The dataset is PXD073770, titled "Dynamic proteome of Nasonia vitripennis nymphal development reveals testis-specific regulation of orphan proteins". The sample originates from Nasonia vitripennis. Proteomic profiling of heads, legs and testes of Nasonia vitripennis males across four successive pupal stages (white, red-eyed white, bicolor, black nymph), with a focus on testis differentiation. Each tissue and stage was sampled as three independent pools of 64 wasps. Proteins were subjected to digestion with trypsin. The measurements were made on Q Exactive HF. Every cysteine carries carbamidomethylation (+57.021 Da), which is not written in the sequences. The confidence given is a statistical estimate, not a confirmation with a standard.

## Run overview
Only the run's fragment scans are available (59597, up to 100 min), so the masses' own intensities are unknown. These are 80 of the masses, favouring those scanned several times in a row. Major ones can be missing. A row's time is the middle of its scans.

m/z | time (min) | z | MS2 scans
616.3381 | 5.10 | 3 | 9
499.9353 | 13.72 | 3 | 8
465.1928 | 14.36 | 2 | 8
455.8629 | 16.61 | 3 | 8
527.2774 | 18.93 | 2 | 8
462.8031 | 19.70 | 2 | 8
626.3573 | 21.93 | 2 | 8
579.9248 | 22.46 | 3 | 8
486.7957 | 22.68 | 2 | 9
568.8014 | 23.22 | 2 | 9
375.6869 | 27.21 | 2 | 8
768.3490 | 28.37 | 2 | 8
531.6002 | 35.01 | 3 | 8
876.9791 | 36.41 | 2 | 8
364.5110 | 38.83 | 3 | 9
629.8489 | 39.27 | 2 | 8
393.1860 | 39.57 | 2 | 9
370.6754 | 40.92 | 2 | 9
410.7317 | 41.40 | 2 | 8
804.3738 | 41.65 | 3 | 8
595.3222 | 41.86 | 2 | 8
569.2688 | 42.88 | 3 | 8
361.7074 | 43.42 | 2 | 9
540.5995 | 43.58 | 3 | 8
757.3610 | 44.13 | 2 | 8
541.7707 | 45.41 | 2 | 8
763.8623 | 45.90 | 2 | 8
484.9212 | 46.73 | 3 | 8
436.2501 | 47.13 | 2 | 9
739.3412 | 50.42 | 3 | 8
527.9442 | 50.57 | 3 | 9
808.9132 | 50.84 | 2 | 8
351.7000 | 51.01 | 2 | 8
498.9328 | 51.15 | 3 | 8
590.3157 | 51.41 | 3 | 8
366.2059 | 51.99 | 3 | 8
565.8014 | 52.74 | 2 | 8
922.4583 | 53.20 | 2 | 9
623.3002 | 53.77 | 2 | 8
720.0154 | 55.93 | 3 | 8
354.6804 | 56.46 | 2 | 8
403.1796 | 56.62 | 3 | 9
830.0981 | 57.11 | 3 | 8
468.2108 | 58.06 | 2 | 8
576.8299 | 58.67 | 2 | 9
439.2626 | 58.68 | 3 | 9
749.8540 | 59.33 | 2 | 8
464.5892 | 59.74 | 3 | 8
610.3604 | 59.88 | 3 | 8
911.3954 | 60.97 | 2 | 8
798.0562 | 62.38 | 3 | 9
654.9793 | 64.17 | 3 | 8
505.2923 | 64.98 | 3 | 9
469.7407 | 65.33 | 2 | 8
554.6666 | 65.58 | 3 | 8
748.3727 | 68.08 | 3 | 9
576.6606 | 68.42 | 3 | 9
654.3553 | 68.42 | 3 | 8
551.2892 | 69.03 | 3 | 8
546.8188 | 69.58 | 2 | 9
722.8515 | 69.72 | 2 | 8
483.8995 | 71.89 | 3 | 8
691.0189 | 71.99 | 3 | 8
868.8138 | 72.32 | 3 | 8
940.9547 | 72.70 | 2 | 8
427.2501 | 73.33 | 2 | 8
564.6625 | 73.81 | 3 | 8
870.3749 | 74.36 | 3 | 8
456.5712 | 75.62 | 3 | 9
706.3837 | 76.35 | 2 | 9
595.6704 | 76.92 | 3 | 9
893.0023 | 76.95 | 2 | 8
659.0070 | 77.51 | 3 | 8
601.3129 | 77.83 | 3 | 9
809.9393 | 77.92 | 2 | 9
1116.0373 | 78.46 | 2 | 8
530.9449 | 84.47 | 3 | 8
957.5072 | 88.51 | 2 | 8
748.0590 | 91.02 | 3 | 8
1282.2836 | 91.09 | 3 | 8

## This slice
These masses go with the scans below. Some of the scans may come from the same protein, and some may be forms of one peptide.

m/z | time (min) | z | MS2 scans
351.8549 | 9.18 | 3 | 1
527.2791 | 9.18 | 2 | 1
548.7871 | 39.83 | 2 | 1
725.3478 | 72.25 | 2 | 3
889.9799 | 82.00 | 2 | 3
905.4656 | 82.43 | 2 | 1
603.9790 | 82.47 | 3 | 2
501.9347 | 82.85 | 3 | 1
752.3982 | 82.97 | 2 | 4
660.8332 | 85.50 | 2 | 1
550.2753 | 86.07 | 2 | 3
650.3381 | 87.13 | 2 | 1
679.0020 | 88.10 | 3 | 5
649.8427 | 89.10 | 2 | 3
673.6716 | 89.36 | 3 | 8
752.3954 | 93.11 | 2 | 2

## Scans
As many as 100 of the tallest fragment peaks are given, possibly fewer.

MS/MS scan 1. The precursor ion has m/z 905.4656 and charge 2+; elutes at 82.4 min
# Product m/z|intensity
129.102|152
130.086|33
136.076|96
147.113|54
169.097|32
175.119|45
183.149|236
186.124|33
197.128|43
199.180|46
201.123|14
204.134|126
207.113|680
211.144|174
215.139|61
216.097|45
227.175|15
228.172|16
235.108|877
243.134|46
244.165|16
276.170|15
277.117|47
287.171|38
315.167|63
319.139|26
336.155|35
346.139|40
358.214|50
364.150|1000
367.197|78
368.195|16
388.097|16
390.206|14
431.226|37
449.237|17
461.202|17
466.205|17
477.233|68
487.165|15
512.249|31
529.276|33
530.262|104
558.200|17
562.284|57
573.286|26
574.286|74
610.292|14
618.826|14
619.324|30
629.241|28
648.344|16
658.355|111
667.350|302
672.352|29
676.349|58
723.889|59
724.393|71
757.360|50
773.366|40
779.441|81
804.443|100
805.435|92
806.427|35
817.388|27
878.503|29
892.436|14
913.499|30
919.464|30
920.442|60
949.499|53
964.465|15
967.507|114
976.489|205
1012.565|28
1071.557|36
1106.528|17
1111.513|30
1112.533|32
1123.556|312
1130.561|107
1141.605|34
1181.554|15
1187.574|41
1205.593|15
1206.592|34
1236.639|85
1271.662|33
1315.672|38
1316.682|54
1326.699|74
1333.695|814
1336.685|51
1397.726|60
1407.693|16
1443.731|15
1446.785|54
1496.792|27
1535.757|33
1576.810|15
Ion assignments: y1 +K at 147.113, y2 +G at 204.134, y3 +Y at 367.197, y4 +Y at 530.262, y5 +K at 658.355, y7 +NF at 919.464, y8 +G at 976.489, y9 +F at 1123.556, y9++ at 562.284, y10 +I at 1236.639, y10++ at 618.826, y11 +P at 1333.695, y11++ at 667.350, y12 +L at 1446.785, y12++ at 723.889, b2 +SF at 235.108, b3 +E at 364.150, b4 +L at 477.233, b5 +P at 574.286, b12 at 1443.731, y1-H2O at 129.102, y1-NH3 at 130.086, y2-H2O at 186.124, y4-H2O at 512.249, y9-NH3 at 1106.528, b3-H2O at 346.139, a2 at 207.113, a3 at 336.155, a4 at 449.237, internal-LP-CO at 183.149, internal-LP at 211.144, internal-EL-CO at 215.139, internal-EL at 243.134, internal-FK at 276.170, internal-FE at 277.117, internal-FGN at 319.139, internal-PIF at 358.214, internal-FGNF at 466.205, internal-PIFGN at 529.276, internal-PIFGNF at 676.349, immonium Y at 136.076, y12++ isotope at 724.393
Candidate: SFELPIFGNFKYYGK
Assignment confidence: 0.99
Source protein: Uncharacterized protein (A0A7M7IX93)

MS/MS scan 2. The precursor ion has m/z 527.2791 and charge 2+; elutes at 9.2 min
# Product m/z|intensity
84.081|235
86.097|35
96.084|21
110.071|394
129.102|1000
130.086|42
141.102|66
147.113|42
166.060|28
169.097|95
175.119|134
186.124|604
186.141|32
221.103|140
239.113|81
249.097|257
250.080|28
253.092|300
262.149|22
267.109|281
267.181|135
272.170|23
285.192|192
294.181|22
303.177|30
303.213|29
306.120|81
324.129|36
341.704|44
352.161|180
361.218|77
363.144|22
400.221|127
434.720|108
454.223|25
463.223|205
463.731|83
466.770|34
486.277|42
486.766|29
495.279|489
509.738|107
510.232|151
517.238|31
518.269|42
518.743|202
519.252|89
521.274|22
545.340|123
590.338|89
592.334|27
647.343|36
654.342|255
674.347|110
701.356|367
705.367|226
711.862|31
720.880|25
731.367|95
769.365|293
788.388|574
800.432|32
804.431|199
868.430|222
Ion assignments: y1 +K at 147.113, y2 +F at 294.181, y5 +GM[Oxidation]R at 654.342, y6 +D at 769.365, y7 +V at 868.430, y7++ at 434.720, b2 +GK at 186.124, b3 +V at 285.192, b4 +D at 400.221, b8++ at 454.223, y1-H2O at 129.102, y1-NH3 at 130.086, y5-CH4SO at 590.338, y6-CH4SO at 705.367, y7-CH4SO at 804.431, b2-NH3 at 169.097, b3-H2O at 267.181, parent-CH4SO++ at 495.279, parent-H2O++ at 518.269, immonium K-NH3 at 84.081
Candidate: GKVDGM[Oxidation]RFK
Assignment confidence: 0.99
Source protein: Uncharacterized protein (A0A7M7IX93)

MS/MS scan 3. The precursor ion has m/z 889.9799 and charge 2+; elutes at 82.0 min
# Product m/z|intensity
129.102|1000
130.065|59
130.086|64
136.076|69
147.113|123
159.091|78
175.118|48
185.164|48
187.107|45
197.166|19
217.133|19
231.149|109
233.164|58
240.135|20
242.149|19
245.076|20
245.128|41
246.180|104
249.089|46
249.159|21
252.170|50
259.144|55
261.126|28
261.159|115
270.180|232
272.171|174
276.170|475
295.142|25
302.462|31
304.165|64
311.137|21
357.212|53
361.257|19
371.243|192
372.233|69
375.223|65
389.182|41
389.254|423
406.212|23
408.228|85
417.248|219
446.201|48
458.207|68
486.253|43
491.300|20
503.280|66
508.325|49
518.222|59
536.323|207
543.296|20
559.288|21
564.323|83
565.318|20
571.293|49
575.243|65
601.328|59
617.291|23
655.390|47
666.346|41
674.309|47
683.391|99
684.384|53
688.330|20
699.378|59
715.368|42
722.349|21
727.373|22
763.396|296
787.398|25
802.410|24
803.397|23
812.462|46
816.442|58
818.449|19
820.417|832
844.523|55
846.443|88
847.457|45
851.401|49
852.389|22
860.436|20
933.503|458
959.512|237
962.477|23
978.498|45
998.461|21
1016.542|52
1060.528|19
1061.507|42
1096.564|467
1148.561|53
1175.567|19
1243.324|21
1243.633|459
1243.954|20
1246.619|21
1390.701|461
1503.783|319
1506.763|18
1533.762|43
Ion assignments: y1 +K at 147.113, y2 +V at 246.180, y3 +E at 375.223, y4 +Q at 503.280, y5 +Y at 666.346, y6 +P at 763.396, y7 +G at 820.417, y8 +L at 933.503, y9 +Y at 1096.564, y10 +F at 1243.633, y11 +F at 1390.701, y12 +L at 1503.783, y13++ +K at 816.442, b2 +FK at 276.170, b3 +L at 389.254, b4 +F at 536.323, b5 +F at 683.391, b12 at 1533.762, y1-H2O at 129.102, y1-NH3 at 130.086, y3-H2O at 357.212, y4-NH3 at 486.253, y7-H2O at 802.410, y7-NH3 at 803.397, b2-NH3 at 259.144, b3-H2O at 371.243, a3 at 361.257, a4 at 508.325, a5 at 655.390, internal-LF-CO at 233.164, internal-LF at 261.159, internal-FF at 295.142, internal-FY at 311.137, internal-PYQ at 389.182, internal-LFF at 408.228, internal-GPYQ at 446.201, internal-FFY at 458.207, internal-PYQE at 518.222, internal-LFFY at 571.293, internal-PYQEV at 617.291, immonium Y at 136.076
Candidate: FKLFFYLGPYQEVK
Assignment confidence: 0.99
Source protein: Uncharacterized protein (A0A7M7IX93)

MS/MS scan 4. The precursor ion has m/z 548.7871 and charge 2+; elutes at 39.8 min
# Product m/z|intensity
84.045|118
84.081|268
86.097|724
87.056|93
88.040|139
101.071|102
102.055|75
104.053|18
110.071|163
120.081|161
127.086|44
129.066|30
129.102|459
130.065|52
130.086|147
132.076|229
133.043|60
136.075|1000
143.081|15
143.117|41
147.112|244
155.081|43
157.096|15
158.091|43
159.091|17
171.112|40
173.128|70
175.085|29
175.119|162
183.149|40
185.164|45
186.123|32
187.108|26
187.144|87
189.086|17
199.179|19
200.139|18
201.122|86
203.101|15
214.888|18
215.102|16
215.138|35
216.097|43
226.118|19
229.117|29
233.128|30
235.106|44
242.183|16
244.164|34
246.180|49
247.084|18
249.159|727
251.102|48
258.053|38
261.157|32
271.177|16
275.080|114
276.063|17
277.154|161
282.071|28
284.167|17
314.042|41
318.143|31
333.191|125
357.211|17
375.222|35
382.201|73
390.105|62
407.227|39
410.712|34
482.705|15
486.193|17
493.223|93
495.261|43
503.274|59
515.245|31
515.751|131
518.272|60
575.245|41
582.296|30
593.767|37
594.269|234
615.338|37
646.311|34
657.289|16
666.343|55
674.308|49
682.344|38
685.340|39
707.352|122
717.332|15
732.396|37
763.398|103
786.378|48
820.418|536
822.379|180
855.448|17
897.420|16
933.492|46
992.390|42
Relative to scan 3, the neutral mass is about 682.39 Da lighter. Shared peaks include that scan's y1, y2, y3, y5, y6, y7 and y8.
Ion assignments: y1 +K at 147.112, y2 +V at 246.180, y3 +E at 375.222, y5 +YQ at 666.343, y6 +P at 763.398, y6++ at 382.201, y7 +G at 820.418, y7++ at 410.712, y8 +L at 933.492, b2 +YL at 277.154, y1-H2O at 129.102, y1-NH3 at 130.086, y3-H2O at 357.211, a2 at 249.159, internal-GP-CO at 127.086, internal-LG-CO at 143.117, internal-GP at 155.081, internal-LG at 171.112, internal-EV-CO at 201.122, internal-EV at 229.117, internal-GPY at 318.143, immonium E-H2O at 84.045, immonium K-NH3 at 84.081, immonium L/I at 86.097, immonium Q at 101.071, immonium E at 102.055, immonium Y at 136.075
Candidate: YLGPYQEVK
Assignment confidence: 0.99
Source protein: Uncharacterized protein (A0A7M7IX93)

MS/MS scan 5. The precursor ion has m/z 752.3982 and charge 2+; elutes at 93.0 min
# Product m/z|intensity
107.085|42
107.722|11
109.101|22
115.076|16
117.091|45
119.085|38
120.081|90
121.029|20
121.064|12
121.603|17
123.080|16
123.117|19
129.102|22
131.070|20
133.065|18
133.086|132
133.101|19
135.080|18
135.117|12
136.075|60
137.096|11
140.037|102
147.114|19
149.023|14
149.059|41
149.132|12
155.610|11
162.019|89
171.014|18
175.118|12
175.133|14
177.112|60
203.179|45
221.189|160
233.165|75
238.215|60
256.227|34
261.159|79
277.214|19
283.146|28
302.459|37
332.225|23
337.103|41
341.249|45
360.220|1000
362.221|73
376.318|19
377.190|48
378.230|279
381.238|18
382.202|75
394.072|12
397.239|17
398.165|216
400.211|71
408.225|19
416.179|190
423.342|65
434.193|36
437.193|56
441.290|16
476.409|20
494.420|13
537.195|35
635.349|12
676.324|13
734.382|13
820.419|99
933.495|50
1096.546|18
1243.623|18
Relative to scan 3, the neutral mass is about 275.16 Da lighter. Shared peaks include scan 3's y1, y7, y8, y9 and y10. Moved by the same mass: that scan's b4 to 261.159 (b2 here), b5 to 408.225 (b3 here).
Ion assignments: y1 +K at 147.114, y6++ at 382.202, y7 +G at 820.419, y8 +L at 933.495, y9 +Y at 1096.546, y10 +F at 1243.623, b2 +LF at 261.159, b3 +F at 408.225, y1-H2O at 129.102, a2 at 233.165, immonium F at 120.081, immonium Y at 136.075
Candidate: LFFYLGPYQEVK
Assignment confidence: 0.90
Source protein: Uncharacterized protein (A0A7M7IX93)

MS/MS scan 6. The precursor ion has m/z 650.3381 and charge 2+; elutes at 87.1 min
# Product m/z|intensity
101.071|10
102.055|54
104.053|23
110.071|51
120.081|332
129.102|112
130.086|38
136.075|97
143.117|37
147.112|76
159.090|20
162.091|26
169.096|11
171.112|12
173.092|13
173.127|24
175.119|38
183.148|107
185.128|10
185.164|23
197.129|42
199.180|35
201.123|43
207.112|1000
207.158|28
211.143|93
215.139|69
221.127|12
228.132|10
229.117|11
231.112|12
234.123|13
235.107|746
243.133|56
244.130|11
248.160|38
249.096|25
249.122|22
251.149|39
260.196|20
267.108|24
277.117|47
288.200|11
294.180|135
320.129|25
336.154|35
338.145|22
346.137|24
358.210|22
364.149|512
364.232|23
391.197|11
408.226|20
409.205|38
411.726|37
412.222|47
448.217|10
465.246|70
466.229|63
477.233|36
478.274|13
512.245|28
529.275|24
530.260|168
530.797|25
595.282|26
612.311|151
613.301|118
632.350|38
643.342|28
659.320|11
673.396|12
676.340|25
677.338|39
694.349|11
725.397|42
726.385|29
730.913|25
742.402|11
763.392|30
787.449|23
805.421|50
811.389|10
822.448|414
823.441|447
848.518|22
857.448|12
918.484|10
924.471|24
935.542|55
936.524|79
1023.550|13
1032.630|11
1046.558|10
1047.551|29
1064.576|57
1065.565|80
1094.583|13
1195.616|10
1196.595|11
Ion assignments: y1 +K at 147.112, y2 +F at 294.180, y3 +N at 408.226, y4 +G at 465.246, y5 +F at 612.311, y6 +I at 725.397, y7 +P at 822.448, y7++ at 411.726, y9 +EL at 1064.576, b2 +SF at 235.107, b3 +E at 364.149, b4 +L at 477.233, y1-H2O at 129.102, y1-NH3 at 130.086, y3-NH3 at 391.197, y4-NH3 at 448.217, y5-NH3 at 595.282, y7-NH3 at 805.421, y9-H2O at 1046.558, y9-NH3 at 1047.551, b3-H2O at 346.137, a2 at 207.112, a3 at 336.154, internal-LP-CO at 183.148, internal-LP at 211.143, internal-EL-CO at 215.139, internal-EL at 243.133, internal-FE-CO at 249.122, internal-FE at 277.117, internal-PIF at 358.210, internal-PIFGN at 529.275, internal-PIFGNF at 676.340, immonium E at 102.055, immonium F at 120.081, internal-PIFGNF isotope at 677.338
Candidate: SFELPIFGNFK selected as M+1
Assignment confidence: 0.85
Source protein: Uncharacterized protein (A0A7M7IX93)

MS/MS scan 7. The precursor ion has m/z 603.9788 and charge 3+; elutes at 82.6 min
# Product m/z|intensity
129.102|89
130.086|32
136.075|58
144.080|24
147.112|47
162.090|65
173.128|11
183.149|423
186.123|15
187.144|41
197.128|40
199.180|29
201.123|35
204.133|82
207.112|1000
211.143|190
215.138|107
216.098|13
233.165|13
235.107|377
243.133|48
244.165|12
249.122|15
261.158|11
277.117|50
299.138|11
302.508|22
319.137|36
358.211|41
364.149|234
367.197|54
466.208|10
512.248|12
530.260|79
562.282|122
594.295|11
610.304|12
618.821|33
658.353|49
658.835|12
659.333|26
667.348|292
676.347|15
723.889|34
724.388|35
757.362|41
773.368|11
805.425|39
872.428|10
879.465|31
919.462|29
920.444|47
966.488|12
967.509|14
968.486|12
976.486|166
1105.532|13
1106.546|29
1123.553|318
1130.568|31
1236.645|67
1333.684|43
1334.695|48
Same neutral mass as scan 1, in a different charge state and at about the same time. Shared peaks include scan 1's y8, y9, y9++, y10, y10++, y11, y11++ and y12++.
Ion assignments: y1 +K at 147.112, y2 +G at 204.133, y3 +Y at 367.197, y4 +Y at 530.260, y5 +K at 658.353, y6 +F at 805.425, y7 +N at 919.462, y8 +G at 976.486, y9 +F at 1123.553, y9++ at 562.282, y10 +I at 1236.645, y10++ at 618.821, y11 +P at 1333.684, y11++ at 667.348, y12++ +L at 723.889, b2 +SF at 235.107, b3 +E at 364.149, y1-H2O at 129.102, y1-NH3 at 130.086, y2-H2O at 186.123, y4-H2O at 512.248, y10-NH3++ at 610.304, y11-NH3++ at 658.835, a2 at 207.112, internal-LP-CO at 183.149, internal-LP at 211.143, internal-EL-CO at 215.138, internal-IF-CO at 233.165, internal-EL at 243.133, internal-FE-CO at 249.122, internal-IF at 261.158, internal-FE at 277.117, internal-FGN at 319.137, internal-PIF at 358.211, internal-FGNF at 466.208, internal-PIFGNF at 676.347, immonium Y at 136.075, y12++ isotope at 724.388, y11 isotope at 1334.695
Candidate: SFELPIFGNFKYYGK
Assignment confidence: 0.99
Source protein: Uncharacterized protein (A0A7M7IX93)

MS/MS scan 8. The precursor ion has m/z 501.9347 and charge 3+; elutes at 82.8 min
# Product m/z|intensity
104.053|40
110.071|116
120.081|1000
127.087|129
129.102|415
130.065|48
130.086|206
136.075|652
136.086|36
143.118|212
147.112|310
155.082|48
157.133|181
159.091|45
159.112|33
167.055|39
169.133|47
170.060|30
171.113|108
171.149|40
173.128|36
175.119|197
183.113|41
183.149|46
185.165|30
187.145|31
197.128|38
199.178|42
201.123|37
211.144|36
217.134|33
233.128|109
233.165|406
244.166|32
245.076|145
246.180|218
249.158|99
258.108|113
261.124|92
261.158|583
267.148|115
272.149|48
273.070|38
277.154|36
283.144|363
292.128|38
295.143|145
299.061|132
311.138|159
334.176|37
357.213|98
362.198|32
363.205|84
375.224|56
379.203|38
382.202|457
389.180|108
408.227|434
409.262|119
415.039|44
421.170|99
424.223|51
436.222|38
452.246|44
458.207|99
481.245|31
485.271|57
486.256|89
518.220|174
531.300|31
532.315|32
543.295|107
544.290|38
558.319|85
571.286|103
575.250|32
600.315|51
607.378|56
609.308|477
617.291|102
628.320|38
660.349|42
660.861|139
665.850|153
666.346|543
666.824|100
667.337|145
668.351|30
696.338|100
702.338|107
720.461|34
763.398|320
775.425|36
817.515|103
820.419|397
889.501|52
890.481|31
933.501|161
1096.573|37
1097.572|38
The same neutral mass as scan 5, in a different charge state, but 10 min earlier. The peaks in common include scan 5's b2, b3, y1, y6++, y7 and y8.
Ion assignments: y1 +K at 147.112, y2 +V at 246.180, y3 +E at 375.224, y5 +YQ at 666.346, y6 +P at 763.398, y6++ at 382.202, y7 +G at 820.419, y8 +L at 933.501, y9 +Y at 1096.573, b2 +LF at 261.158, b3 +F at 408.227, b4 +Y at 571.286, y1-H2O at 129.102, y1-NH3 at 130.086, y3-H2O at 357.213, y4-H2O at 485.271, y4-NH3 at 486.256, a2 at 233.165, a4 at 543.295, internal-GP-CO at 127.087, internal-LG-CO at 143.118, internal-GP at 155.082, internal-LG at 171.113, internal-PY-CO at 233.128, internal-YL-CO at 249.158, internal-QE at 258.108, internal-PY at 261.124, internal-FF-CO at 267.148, internal-YL at 277.154, internal-FY-CO at 283.144, internal-YQ at 292.128, internal-FF at 295.143, internal-FY at 311.138, internal-YLG at 334.176, internal-PYQ at 389.180, internal-YQE at 421.170, internal-FYL at 424.223, internal-FFY at 458.207, internal-FYLG at 481.245, internal-PYQE at 518.220, internal-PYQEV at 617.291, immonium F at 120.081, immonium Y at 136.075, y9 isotope at 1097.572
Candidate: LFFYLGPYQEVK
Assignment confidence: 0.99
Source protein: Uncharacterized protein (A0A7M7IX93)

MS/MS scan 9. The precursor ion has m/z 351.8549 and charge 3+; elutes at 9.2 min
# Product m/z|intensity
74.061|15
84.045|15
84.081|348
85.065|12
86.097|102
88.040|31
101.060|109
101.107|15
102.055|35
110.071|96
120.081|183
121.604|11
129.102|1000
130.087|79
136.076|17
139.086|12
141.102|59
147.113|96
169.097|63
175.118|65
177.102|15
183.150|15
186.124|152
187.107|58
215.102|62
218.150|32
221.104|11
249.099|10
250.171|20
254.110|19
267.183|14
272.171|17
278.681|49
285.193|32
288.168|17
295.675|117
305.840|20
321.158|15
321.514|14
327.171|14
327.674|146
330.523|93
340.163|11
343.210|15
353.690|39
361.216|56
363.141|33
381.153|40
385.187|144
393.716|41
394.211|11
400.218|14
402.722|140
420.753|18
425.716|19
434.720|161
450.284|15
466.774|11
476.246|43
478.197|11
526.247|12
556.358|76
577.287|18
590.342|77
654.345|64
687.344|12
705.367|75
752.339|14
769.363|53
The same neutral mass as scan 2, in a different charge state and at about the same time. Shared peaks include scan 2's b2, b3, b4, y1, y5, y6 and y7++.
Ion assignments: y1 +K at 147.113, y1++ at 74.061, y3 +RF at 450.284, y5 +GM[Oxidation] at 654.345, y5++ at 327.674, y6 +D at 769.363, y6++ at 385.187, y7++ +V at 434.720, b2 +GK at 186.124, b3 +V at 285.193, b4 +D at 400.218, y1-H2O at 129.102, y1-NH3 at 130.087, y5-CH4SO at 590.342, y5-CH4SO++ at 295.675, y6-CH4SO at 705.367, y6-NH3 at 752.339, y7-CH4SO++ at 402.722, y7-H2O++ at 425.716, b2-NH3 at 169.097, b3-H2O at 267.183, parent-CH4SO+++ at 330.523, immonium K-NH3 at 84.081, immonium D at 88.040, immonium K at 101.107, immonium F at 120.081
Candidate: GKVDGM[Oxidation]RFK
Assignment confidence: 0.99
Source protein: Uncharacterized protein (A0A7M7IX93)

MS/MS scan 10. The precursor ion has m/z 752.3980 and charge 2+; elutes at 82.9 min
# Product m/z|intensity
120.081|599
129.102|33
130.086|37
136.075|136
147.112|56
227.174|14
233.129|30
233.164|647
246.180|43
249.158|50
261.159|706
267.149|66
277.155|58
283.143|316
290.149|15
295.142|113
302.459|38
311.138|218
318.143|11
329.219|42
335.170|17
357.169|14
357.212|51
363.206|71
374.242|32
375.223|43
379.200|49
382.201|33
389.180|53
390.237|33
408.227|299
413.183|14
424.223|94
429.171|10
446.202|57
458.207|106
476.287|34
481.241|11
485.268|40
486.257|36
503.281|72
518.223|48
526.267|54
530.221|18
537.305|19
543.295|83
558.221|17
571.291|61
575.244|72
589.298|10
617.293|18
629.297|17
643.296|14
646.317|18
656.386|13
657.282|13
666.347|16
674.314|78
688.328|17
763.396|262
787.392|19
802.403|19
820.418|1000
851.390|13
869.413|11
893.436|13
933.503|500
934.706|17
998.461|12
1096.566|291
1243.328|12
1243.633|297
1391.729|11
Same precursor as scan 5, but 10 min earlier. Recurring here: scan 5's b2, b3, y1, y6++, y7, y8, y9 and y10.
Ion assignments: y1 +K at 147.112, y2 +V at 246.180, y3 +E at 375.223, y4 +Q at 503.281, y5 +Y at 666.347, y6 +P at 763.396, y6++ at 382.201, y7 +G at 820.418, y8 +L at 933.503, y9 +Y at 1096.566, y10 +F at 1243.633, b2 +LF at 261.159, b3 +F at 408.227, b4 +Y at 571.291, y1-H2O at 129.102, y1-NH3 at 130.086, y3-H2O at 357.212, y4-H2O at 485.268, y4-NH3 at 486.257, y7-H2O at 802.403, a2 at 233.164, a4 at 543.295, internal-YL-CO at 249.158, internal-FF-CO at 267.149, internal-YL at 277.155, internal-FY-CO at 283.143, internal-FF at 295.142, internal-FY at 311.138, internal-GPY at 318.143, internal-PYQ at 389.180, internal-FYL at 424.223, internal-GPYQ at 446.202, internal-FFY at 458.207, internal-FYLG at 481.241, internal-PYQE at 518.223, internal-PYQEV at 617.293, immonium F at 120.081, immonium Y at 136.075
Candidate: LFFYLGPYQEVK
Assignment confidence: 0.99
Source protein: Uncharacterized protein (A0A7M7IX93)

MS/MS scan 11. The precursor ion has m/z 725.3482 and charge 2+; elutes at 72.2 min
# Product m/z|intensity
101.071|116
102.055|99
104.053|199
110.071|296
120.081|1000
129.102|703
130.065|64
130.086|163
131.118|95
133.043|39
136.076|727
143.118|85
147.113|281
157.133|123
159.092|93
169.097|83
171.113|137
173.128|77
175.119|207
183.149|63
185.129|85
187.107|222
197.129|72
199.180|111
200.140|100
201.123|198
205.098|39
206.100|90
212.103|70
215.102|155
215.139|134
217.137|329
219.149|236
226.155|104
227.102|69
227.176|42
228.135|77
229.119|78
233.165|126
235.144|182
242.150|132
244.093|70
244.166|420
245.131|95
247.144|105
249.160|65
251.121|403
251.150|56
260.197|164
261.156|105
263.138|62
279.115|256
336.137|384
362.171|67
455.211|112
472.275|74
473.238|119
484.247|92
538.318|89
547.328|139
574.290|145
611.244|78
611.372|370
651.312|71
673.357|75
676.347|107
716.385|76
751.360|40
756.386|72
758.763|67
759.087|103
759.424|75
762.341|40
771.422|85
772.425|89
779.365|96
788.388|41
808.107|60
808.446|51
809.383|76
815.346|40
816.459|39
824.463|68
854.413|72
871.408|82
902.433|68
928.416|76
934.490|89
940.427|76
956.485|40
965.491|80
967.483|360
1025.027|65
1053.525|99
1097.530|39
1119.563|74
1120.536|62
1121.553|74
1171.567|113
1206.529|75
Ion assignments: y1 +K at 147.113, y2 +P at 244.166, y6 at 756.386, y8 +PN at 967.483, y8++ at 484.247, y10 +GF at 1171.567, b2 +MF at 279.115, b3 +G at 336.137, b10 at 1206.529, y1-H2O at 129.102, y1-NH3 at 130.086, y2-H2O at 226.155, y9-NH3 at 1097.530, y11-NH3++ at 651.312, a2 at 251.121, internal-PNHMM at 611.244, immonium M at 104.053, immonium H at 110.071, immonium F at 120.081
Candidate: MFGFPNHMMLPK
Assignment confidence: 0.99
Source protein: Uncharacterized protein (A0A7M7IX93)

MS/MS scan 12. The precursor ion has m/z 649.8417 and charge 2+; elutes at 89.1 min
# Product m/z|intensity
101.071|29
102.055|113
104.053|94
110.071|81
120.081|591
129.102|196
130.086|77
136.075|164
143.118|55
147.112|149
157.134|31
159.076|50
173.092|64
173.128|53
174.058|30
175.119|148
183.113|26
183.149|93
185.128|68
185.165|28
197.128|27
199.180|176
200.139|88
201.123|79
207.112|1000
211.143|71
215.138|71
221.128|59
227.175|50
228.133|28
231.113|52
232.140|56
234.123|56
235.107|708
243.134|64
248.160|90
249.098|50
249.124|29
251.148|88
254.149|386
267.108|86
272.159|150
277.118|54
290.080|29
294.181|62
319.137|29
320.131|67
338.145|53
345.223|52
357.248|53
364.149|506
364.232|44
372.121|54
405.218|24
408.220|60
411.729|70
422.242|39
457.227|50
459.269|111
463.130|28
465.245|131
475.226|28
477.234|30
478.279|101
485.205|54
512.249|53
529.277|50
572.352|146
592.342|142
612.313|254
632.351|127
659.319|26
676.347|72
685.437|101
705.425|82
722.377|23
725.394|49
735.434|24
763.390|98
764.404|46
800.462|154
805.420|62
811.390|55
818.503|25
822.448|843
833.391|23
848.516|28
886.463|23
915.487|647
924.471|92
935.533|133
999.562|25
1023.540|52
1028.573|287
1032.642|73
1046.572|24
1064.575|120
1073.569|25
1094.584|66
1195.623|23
Relative to scan 7, the neutral mass is about 511.25 Da lighter. Recurring here: scan 7's b2, b3 and y1. Shifted by that mass: that scan's y6 to 294.181 (y2 here), y7 to 408.220 (y3 here), y8 to 465.245 (y4 here), y9 to 612.313 (y5 here), y10 to 725.394 (y6 here).
Ion assignments: y1 +K at 147.112, y2 +F at 294.181, y3 +N at 408.220, y4 +G at 465.245, y5 +F at 612.313, y6 +I at 725.394, y7 +P at 822.448, y7++ at 411.729, y8 +L at 935.533, y9 +E at 1064.575, b2 +SF at 235.107, b3 +E at 364.149, b4 +L at 477.234, y1-H2O at 129.102, y1-NH3 at 130.086, y7-NH3 at 805.420, y9-H2O at 1046.572, a2 at 207.112, internal-LP-CO at 183.149, internal-LP at 211.143, internal-EL-CO at 215.138, internal-EL at 243.134, internal-FE-CO at 249.124, internal-FE at 277.118, internal-FGN at 319.137, internal-PIFGN at 529.277, internal-PIFGNF at 676.347, immonium E at 102.055, immonium F at 120.081
Candidate: SFELPIFGNFK
Assignment confidence: 0.99
Source protein: Uncharacterized protein (A0A7M7IX93)
Another precursor seems to contribute: ASLIDDLLNLGR [z=2] - b2 at 159.076, y1 at 175.119, y2 at 232.140, b3 at 272.159, y3 at 345.223, y4 at 459.269, y5 at 572.352, y6 at 685.437, y7 at 800.462, y8 at 915.487, y9 at 1028.573

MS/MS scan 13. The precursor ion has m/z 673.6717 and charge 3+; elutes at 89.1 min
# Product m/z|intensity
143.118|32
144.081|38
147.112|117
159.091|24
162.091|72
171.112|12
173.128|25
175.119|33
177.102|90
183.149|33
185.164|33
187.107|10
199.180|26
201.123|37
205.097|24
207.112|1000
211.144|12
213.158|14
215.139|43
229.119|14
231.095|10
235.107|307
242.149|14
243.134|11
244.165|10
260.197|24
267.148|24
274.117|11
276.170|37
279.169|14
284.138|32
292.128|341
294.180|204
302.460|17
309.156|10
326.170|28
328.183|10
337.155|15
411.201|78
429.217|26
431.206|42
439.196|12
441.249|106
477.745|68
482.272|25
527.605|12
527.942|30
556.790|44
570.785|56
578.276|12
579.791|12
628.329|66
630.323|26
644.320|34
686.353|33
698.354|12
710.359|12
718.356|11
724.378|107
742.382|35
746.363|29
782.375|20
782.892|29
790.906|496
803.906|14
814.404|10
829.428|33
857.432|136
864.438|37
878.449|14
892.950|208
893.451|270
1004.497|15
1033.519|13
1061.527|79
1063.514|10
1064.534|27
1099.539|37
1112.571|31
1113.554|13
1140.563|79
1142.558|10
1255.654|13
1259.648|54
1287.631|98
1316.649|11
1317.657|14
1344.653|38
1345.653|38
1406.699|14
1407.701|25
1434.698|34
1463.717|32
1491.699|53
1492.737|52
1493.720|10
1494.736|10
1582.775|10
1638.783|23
Ion assignments: y1 +K at 147.112, y2 +F at 294.180, y3 +F at 441.249, y5 +PW at 724.378, y8 +PMF at 1099.539, y9++ +R at 628.329, y11++ +LD at 742.382, y12++ +P at 790.906, y13++ +F at 864.438, y14++ +G at 892.950, b2 +SF at 235.107, b3 +G at 292.128, b4 +F at 439.196, y2-H2O at 276.170, b3-H2O at 274.117, a2 at 207.112, a4 at 411.201, internal-FG-CO at 177.102, internal-PL-CO at 183.149, internal-LD-CO at 201.123, internal-FG at 205.097, internal-PL at 211.144, internal-LD at 229.119, internal-PW at 284.138, internal-PLD at 326.170, internal-FPW at 431.206, internal-PLDR at 482.272, internal-FPWF at 578.276, internal-PLDRPM at 710.359, immonium W at 159.091, y14++ isotope at 893.451
Candidate: SFGFPLDRPMFPWFFK
Assignment confidence: 0.99
Source protein: Uncharacterized protein (A0A7M7IX93)

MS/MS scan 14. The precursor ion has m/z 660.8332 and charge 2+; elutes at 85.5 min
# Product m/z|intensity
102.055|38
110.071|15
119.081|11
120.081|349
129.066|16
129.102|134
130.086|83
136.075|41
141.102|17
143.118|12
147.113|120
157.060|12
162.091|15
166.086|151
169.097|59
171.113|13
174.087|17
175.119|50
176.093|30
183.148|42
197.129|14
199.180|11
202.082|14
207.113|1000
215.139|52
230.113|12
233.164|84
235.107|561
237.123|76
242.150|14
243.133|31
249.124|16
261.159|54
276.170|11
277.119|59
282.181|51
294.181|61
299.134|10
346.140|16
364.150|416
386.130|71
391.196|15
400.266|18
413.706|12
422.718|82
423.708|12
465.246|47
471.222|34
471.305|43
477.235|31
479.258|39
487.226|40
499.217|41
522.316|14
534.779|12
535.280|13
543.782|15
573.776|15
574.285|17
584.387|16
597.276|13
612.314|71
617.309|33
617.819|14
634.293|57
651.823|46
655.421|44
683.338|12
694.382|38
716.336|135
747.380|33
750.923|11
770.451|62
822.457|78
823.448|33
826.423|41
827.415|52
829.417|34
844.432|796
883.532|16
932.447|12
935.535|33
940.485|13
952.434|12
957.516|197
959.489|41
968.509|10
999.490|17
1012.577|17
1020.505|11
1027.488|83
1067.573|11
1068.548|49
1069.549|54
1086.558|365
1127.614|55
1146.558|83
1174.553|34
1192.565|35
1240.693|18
Ion assignments: -
Candidate: no reliable match

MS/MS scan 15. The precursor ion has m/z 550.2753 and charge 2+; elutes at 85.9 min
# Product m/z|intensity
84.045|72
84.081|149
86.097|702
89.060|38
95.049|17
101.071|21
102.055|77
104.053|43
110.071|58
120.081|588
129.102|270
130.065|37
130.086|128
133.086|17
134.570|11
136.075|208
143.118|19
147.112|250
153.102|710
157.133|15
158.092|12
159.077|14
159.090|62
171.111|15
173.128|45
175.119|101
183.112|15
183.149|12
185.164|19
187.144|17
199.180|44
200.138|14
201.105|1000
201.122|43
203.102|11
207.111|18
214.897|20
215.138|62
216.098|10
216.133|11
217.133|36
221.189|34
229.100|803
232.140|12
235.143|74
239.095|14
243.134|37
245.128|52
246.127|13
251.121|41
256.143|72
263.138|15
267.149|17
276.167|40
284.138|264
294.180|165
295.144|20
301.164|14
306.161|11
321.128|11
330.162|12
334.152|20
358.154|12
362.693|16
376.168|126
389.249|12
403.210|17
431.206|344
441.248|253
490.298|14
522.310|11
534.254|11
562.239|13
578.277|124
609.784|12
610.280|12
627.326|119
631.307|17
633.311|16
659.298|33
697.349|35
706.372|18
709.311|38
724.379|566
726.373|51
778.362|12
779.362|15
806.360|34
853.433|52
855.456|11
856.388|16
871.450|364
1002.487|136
Compared with scan 13, the neutral mass is about 919.46 Da lighter. Recurring here: scan 13's y1, y2, y3 and y5.
Ion assignments: y1 +K at 147.112, y2 +F at 294.180, y3 +F at 441.248, y4 +W at 627.326, y5 +P at 724.379, y5++ at 362.693, y6 +F at 871.450, y7 +M at 1002.487, b2 +PM at 229.100, b3 +F at 376.168, b5 +PW at 659.298, b6 +F at 806.360, y1-H2O at 129.102, y1-NH3 at 130.086, b3-H2O at 358.154, a2 at 201.105, a5 at 631.307, internal-FP-CO at 217.133, internal-FP at 245.128, internal-PW-CO at 256.143, internal-FF-CO at 267.149, internal-PW at 284.138, internal-FF at 295.144, internal-WF-CO at 306.161, internal-WF at 334.152, internal-FPW at 431.206, internal-FPWF at 578.277, immonium K-NH3 at 84.081, immonium M at 104.053, immonium F at 120.081, immonium W at 159.090
Candidate: PMFPWFFK
Assignment confidence: 0.99
Source protein: Uncharacterized protein (A0A7M7IX93)

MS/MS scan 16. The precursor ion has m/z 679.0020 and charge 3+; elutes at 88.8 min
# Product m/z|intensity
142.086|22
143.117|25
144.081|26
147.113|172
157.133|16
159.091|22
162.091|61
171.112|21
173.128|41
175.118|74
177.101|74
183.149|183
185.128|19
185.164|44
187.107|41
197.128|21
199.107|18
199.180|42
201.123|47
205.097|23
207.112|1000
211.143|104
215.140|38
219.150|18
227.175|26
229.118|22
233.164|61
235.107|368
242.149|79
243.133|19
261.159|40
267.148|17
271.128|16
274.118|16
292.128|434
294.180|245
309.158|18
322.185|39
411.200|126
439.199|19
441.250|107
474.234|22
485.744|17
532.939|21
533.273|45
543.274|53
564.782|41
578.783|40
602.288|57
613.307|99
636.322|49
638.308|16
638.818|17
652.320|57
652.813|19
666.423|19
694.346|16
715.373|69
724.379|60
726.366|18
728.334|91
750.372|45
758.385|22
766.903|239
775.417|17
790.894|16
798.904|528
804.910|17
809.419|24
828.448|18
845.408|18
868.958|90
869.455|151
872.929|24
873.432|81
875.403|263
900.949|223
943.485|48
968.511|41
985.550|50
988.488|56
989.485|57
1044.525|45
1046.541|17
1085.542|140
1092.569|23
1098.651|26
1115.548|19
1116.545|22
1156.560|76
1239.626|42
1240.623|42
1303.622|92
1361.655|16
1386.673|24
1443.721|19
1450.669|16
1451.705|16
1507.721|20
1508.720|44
Relative to scan 13, this peptide measures about 15.99 Da heavier. Recurring here: scan 13's b2, b3, b4, y1, y2, y3 and y5. Moved by the same mass, divided by the ion's charge: that scan's y9++ to 636.322, y11++ to 750.372, y12++ to 798.904, y14++ to 900.949.
Ion assignments: y1 +K at 147.113, y2 +F at 294.180, y3 +F at 441.250, y5 +PW at 724.379, y9++ at 636.322, y10 +D at 1386.673, y11++ +L at 750.372, y12++ +P at 798.904, y14++ +GF at 900.949, b2 +SF at 235.107, b3 +G at 292.128, b4 +F at 439.199, y12-CH4SO++ at 766.903, b3-H2O at 274.118, a2 at 207.112, a4 at 411.200, internal-FG-CO at 177.101, internal-PL-CO at 183.149, internal-LD-CO at 201.123, internal-FG at 205.097, internal-PL at 211.143, internal-LD at 229.118, immonium W at 159.091
Candidate: SFGFPLDRPM[Oxidation]FPWFFK
Assignment confidence: 0.99
Source protein: Uncharacterized protein (A0A7M7IX93)

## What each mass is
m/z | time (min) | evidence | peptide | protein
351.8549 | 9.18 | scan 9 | GKVDGM[Oxidation]RFK | Uncharacterized protein (A0A7M7IX93)
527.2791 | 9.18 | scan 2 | GKVDGM[Oxidation]RFK | Uncharacterized protein (A0A7M7IX93)
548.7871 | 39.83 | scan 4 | YLGPYQEVK | Uncharacterized protein (A0A7M7IX93)
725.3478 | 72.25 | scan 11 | MFGFPNHMMLPK | Uncharacterized protein (A0A7M7IX93)
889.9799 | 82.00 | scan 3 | FKLFFYLGPYQEVK | Uncharacterized protein (A0A7M7IX93)
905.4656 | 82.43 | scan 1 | SFELPIFGNFKYYGK | Uncharacterized protein (A0A7M7IX93)
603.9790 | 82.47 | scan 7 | SFELPIFGNFKYYGK | Uncharacterized protein (A0A7M7IX93)
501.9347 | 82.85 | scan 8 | LFFYLGPYQEVK | Uncharacterized protein (A0A7M7IX93)
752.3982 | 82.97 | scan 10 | LFFYLGPYQEVK | Uncharacterized protein (A0A7M7IX93)
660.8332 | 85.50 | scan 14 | not assigned | -
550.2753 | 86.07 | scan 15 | PMFPWFFK | Uncharacterized protein (A0A7M7IX93)
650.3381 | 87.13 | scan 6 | SFELPIFGNFK selected as M+1 | Uncharacterized protein (A0A7M7IX93)
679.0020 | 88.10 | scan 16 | SFGFPLDRPM[Oxidation]FPWFFK | Uncharacterized protein (A0A7M7IX93)
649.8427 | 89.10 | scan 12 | SFELPIFGNFK | Uncharacterized protein (A0A7M7IX93)
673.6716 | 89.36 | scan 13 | SFGFPLDRPMFPWFFK | Uncharacterized protein (A0A7M7IX93)
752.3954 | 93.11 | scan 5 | LFFYLGPYQEVK | Uncharacterized protein (A0A7M7IX93)

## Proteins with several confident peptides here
- Scans 1, 2, 3, 4, 5, 6, 7, 8, 9, 10, 11, 12, 13, 15 and 16: 9 peptides of Uncharacterized protein (A0A7M7IX93). These scans cover residues 610-673 of its 698 residues.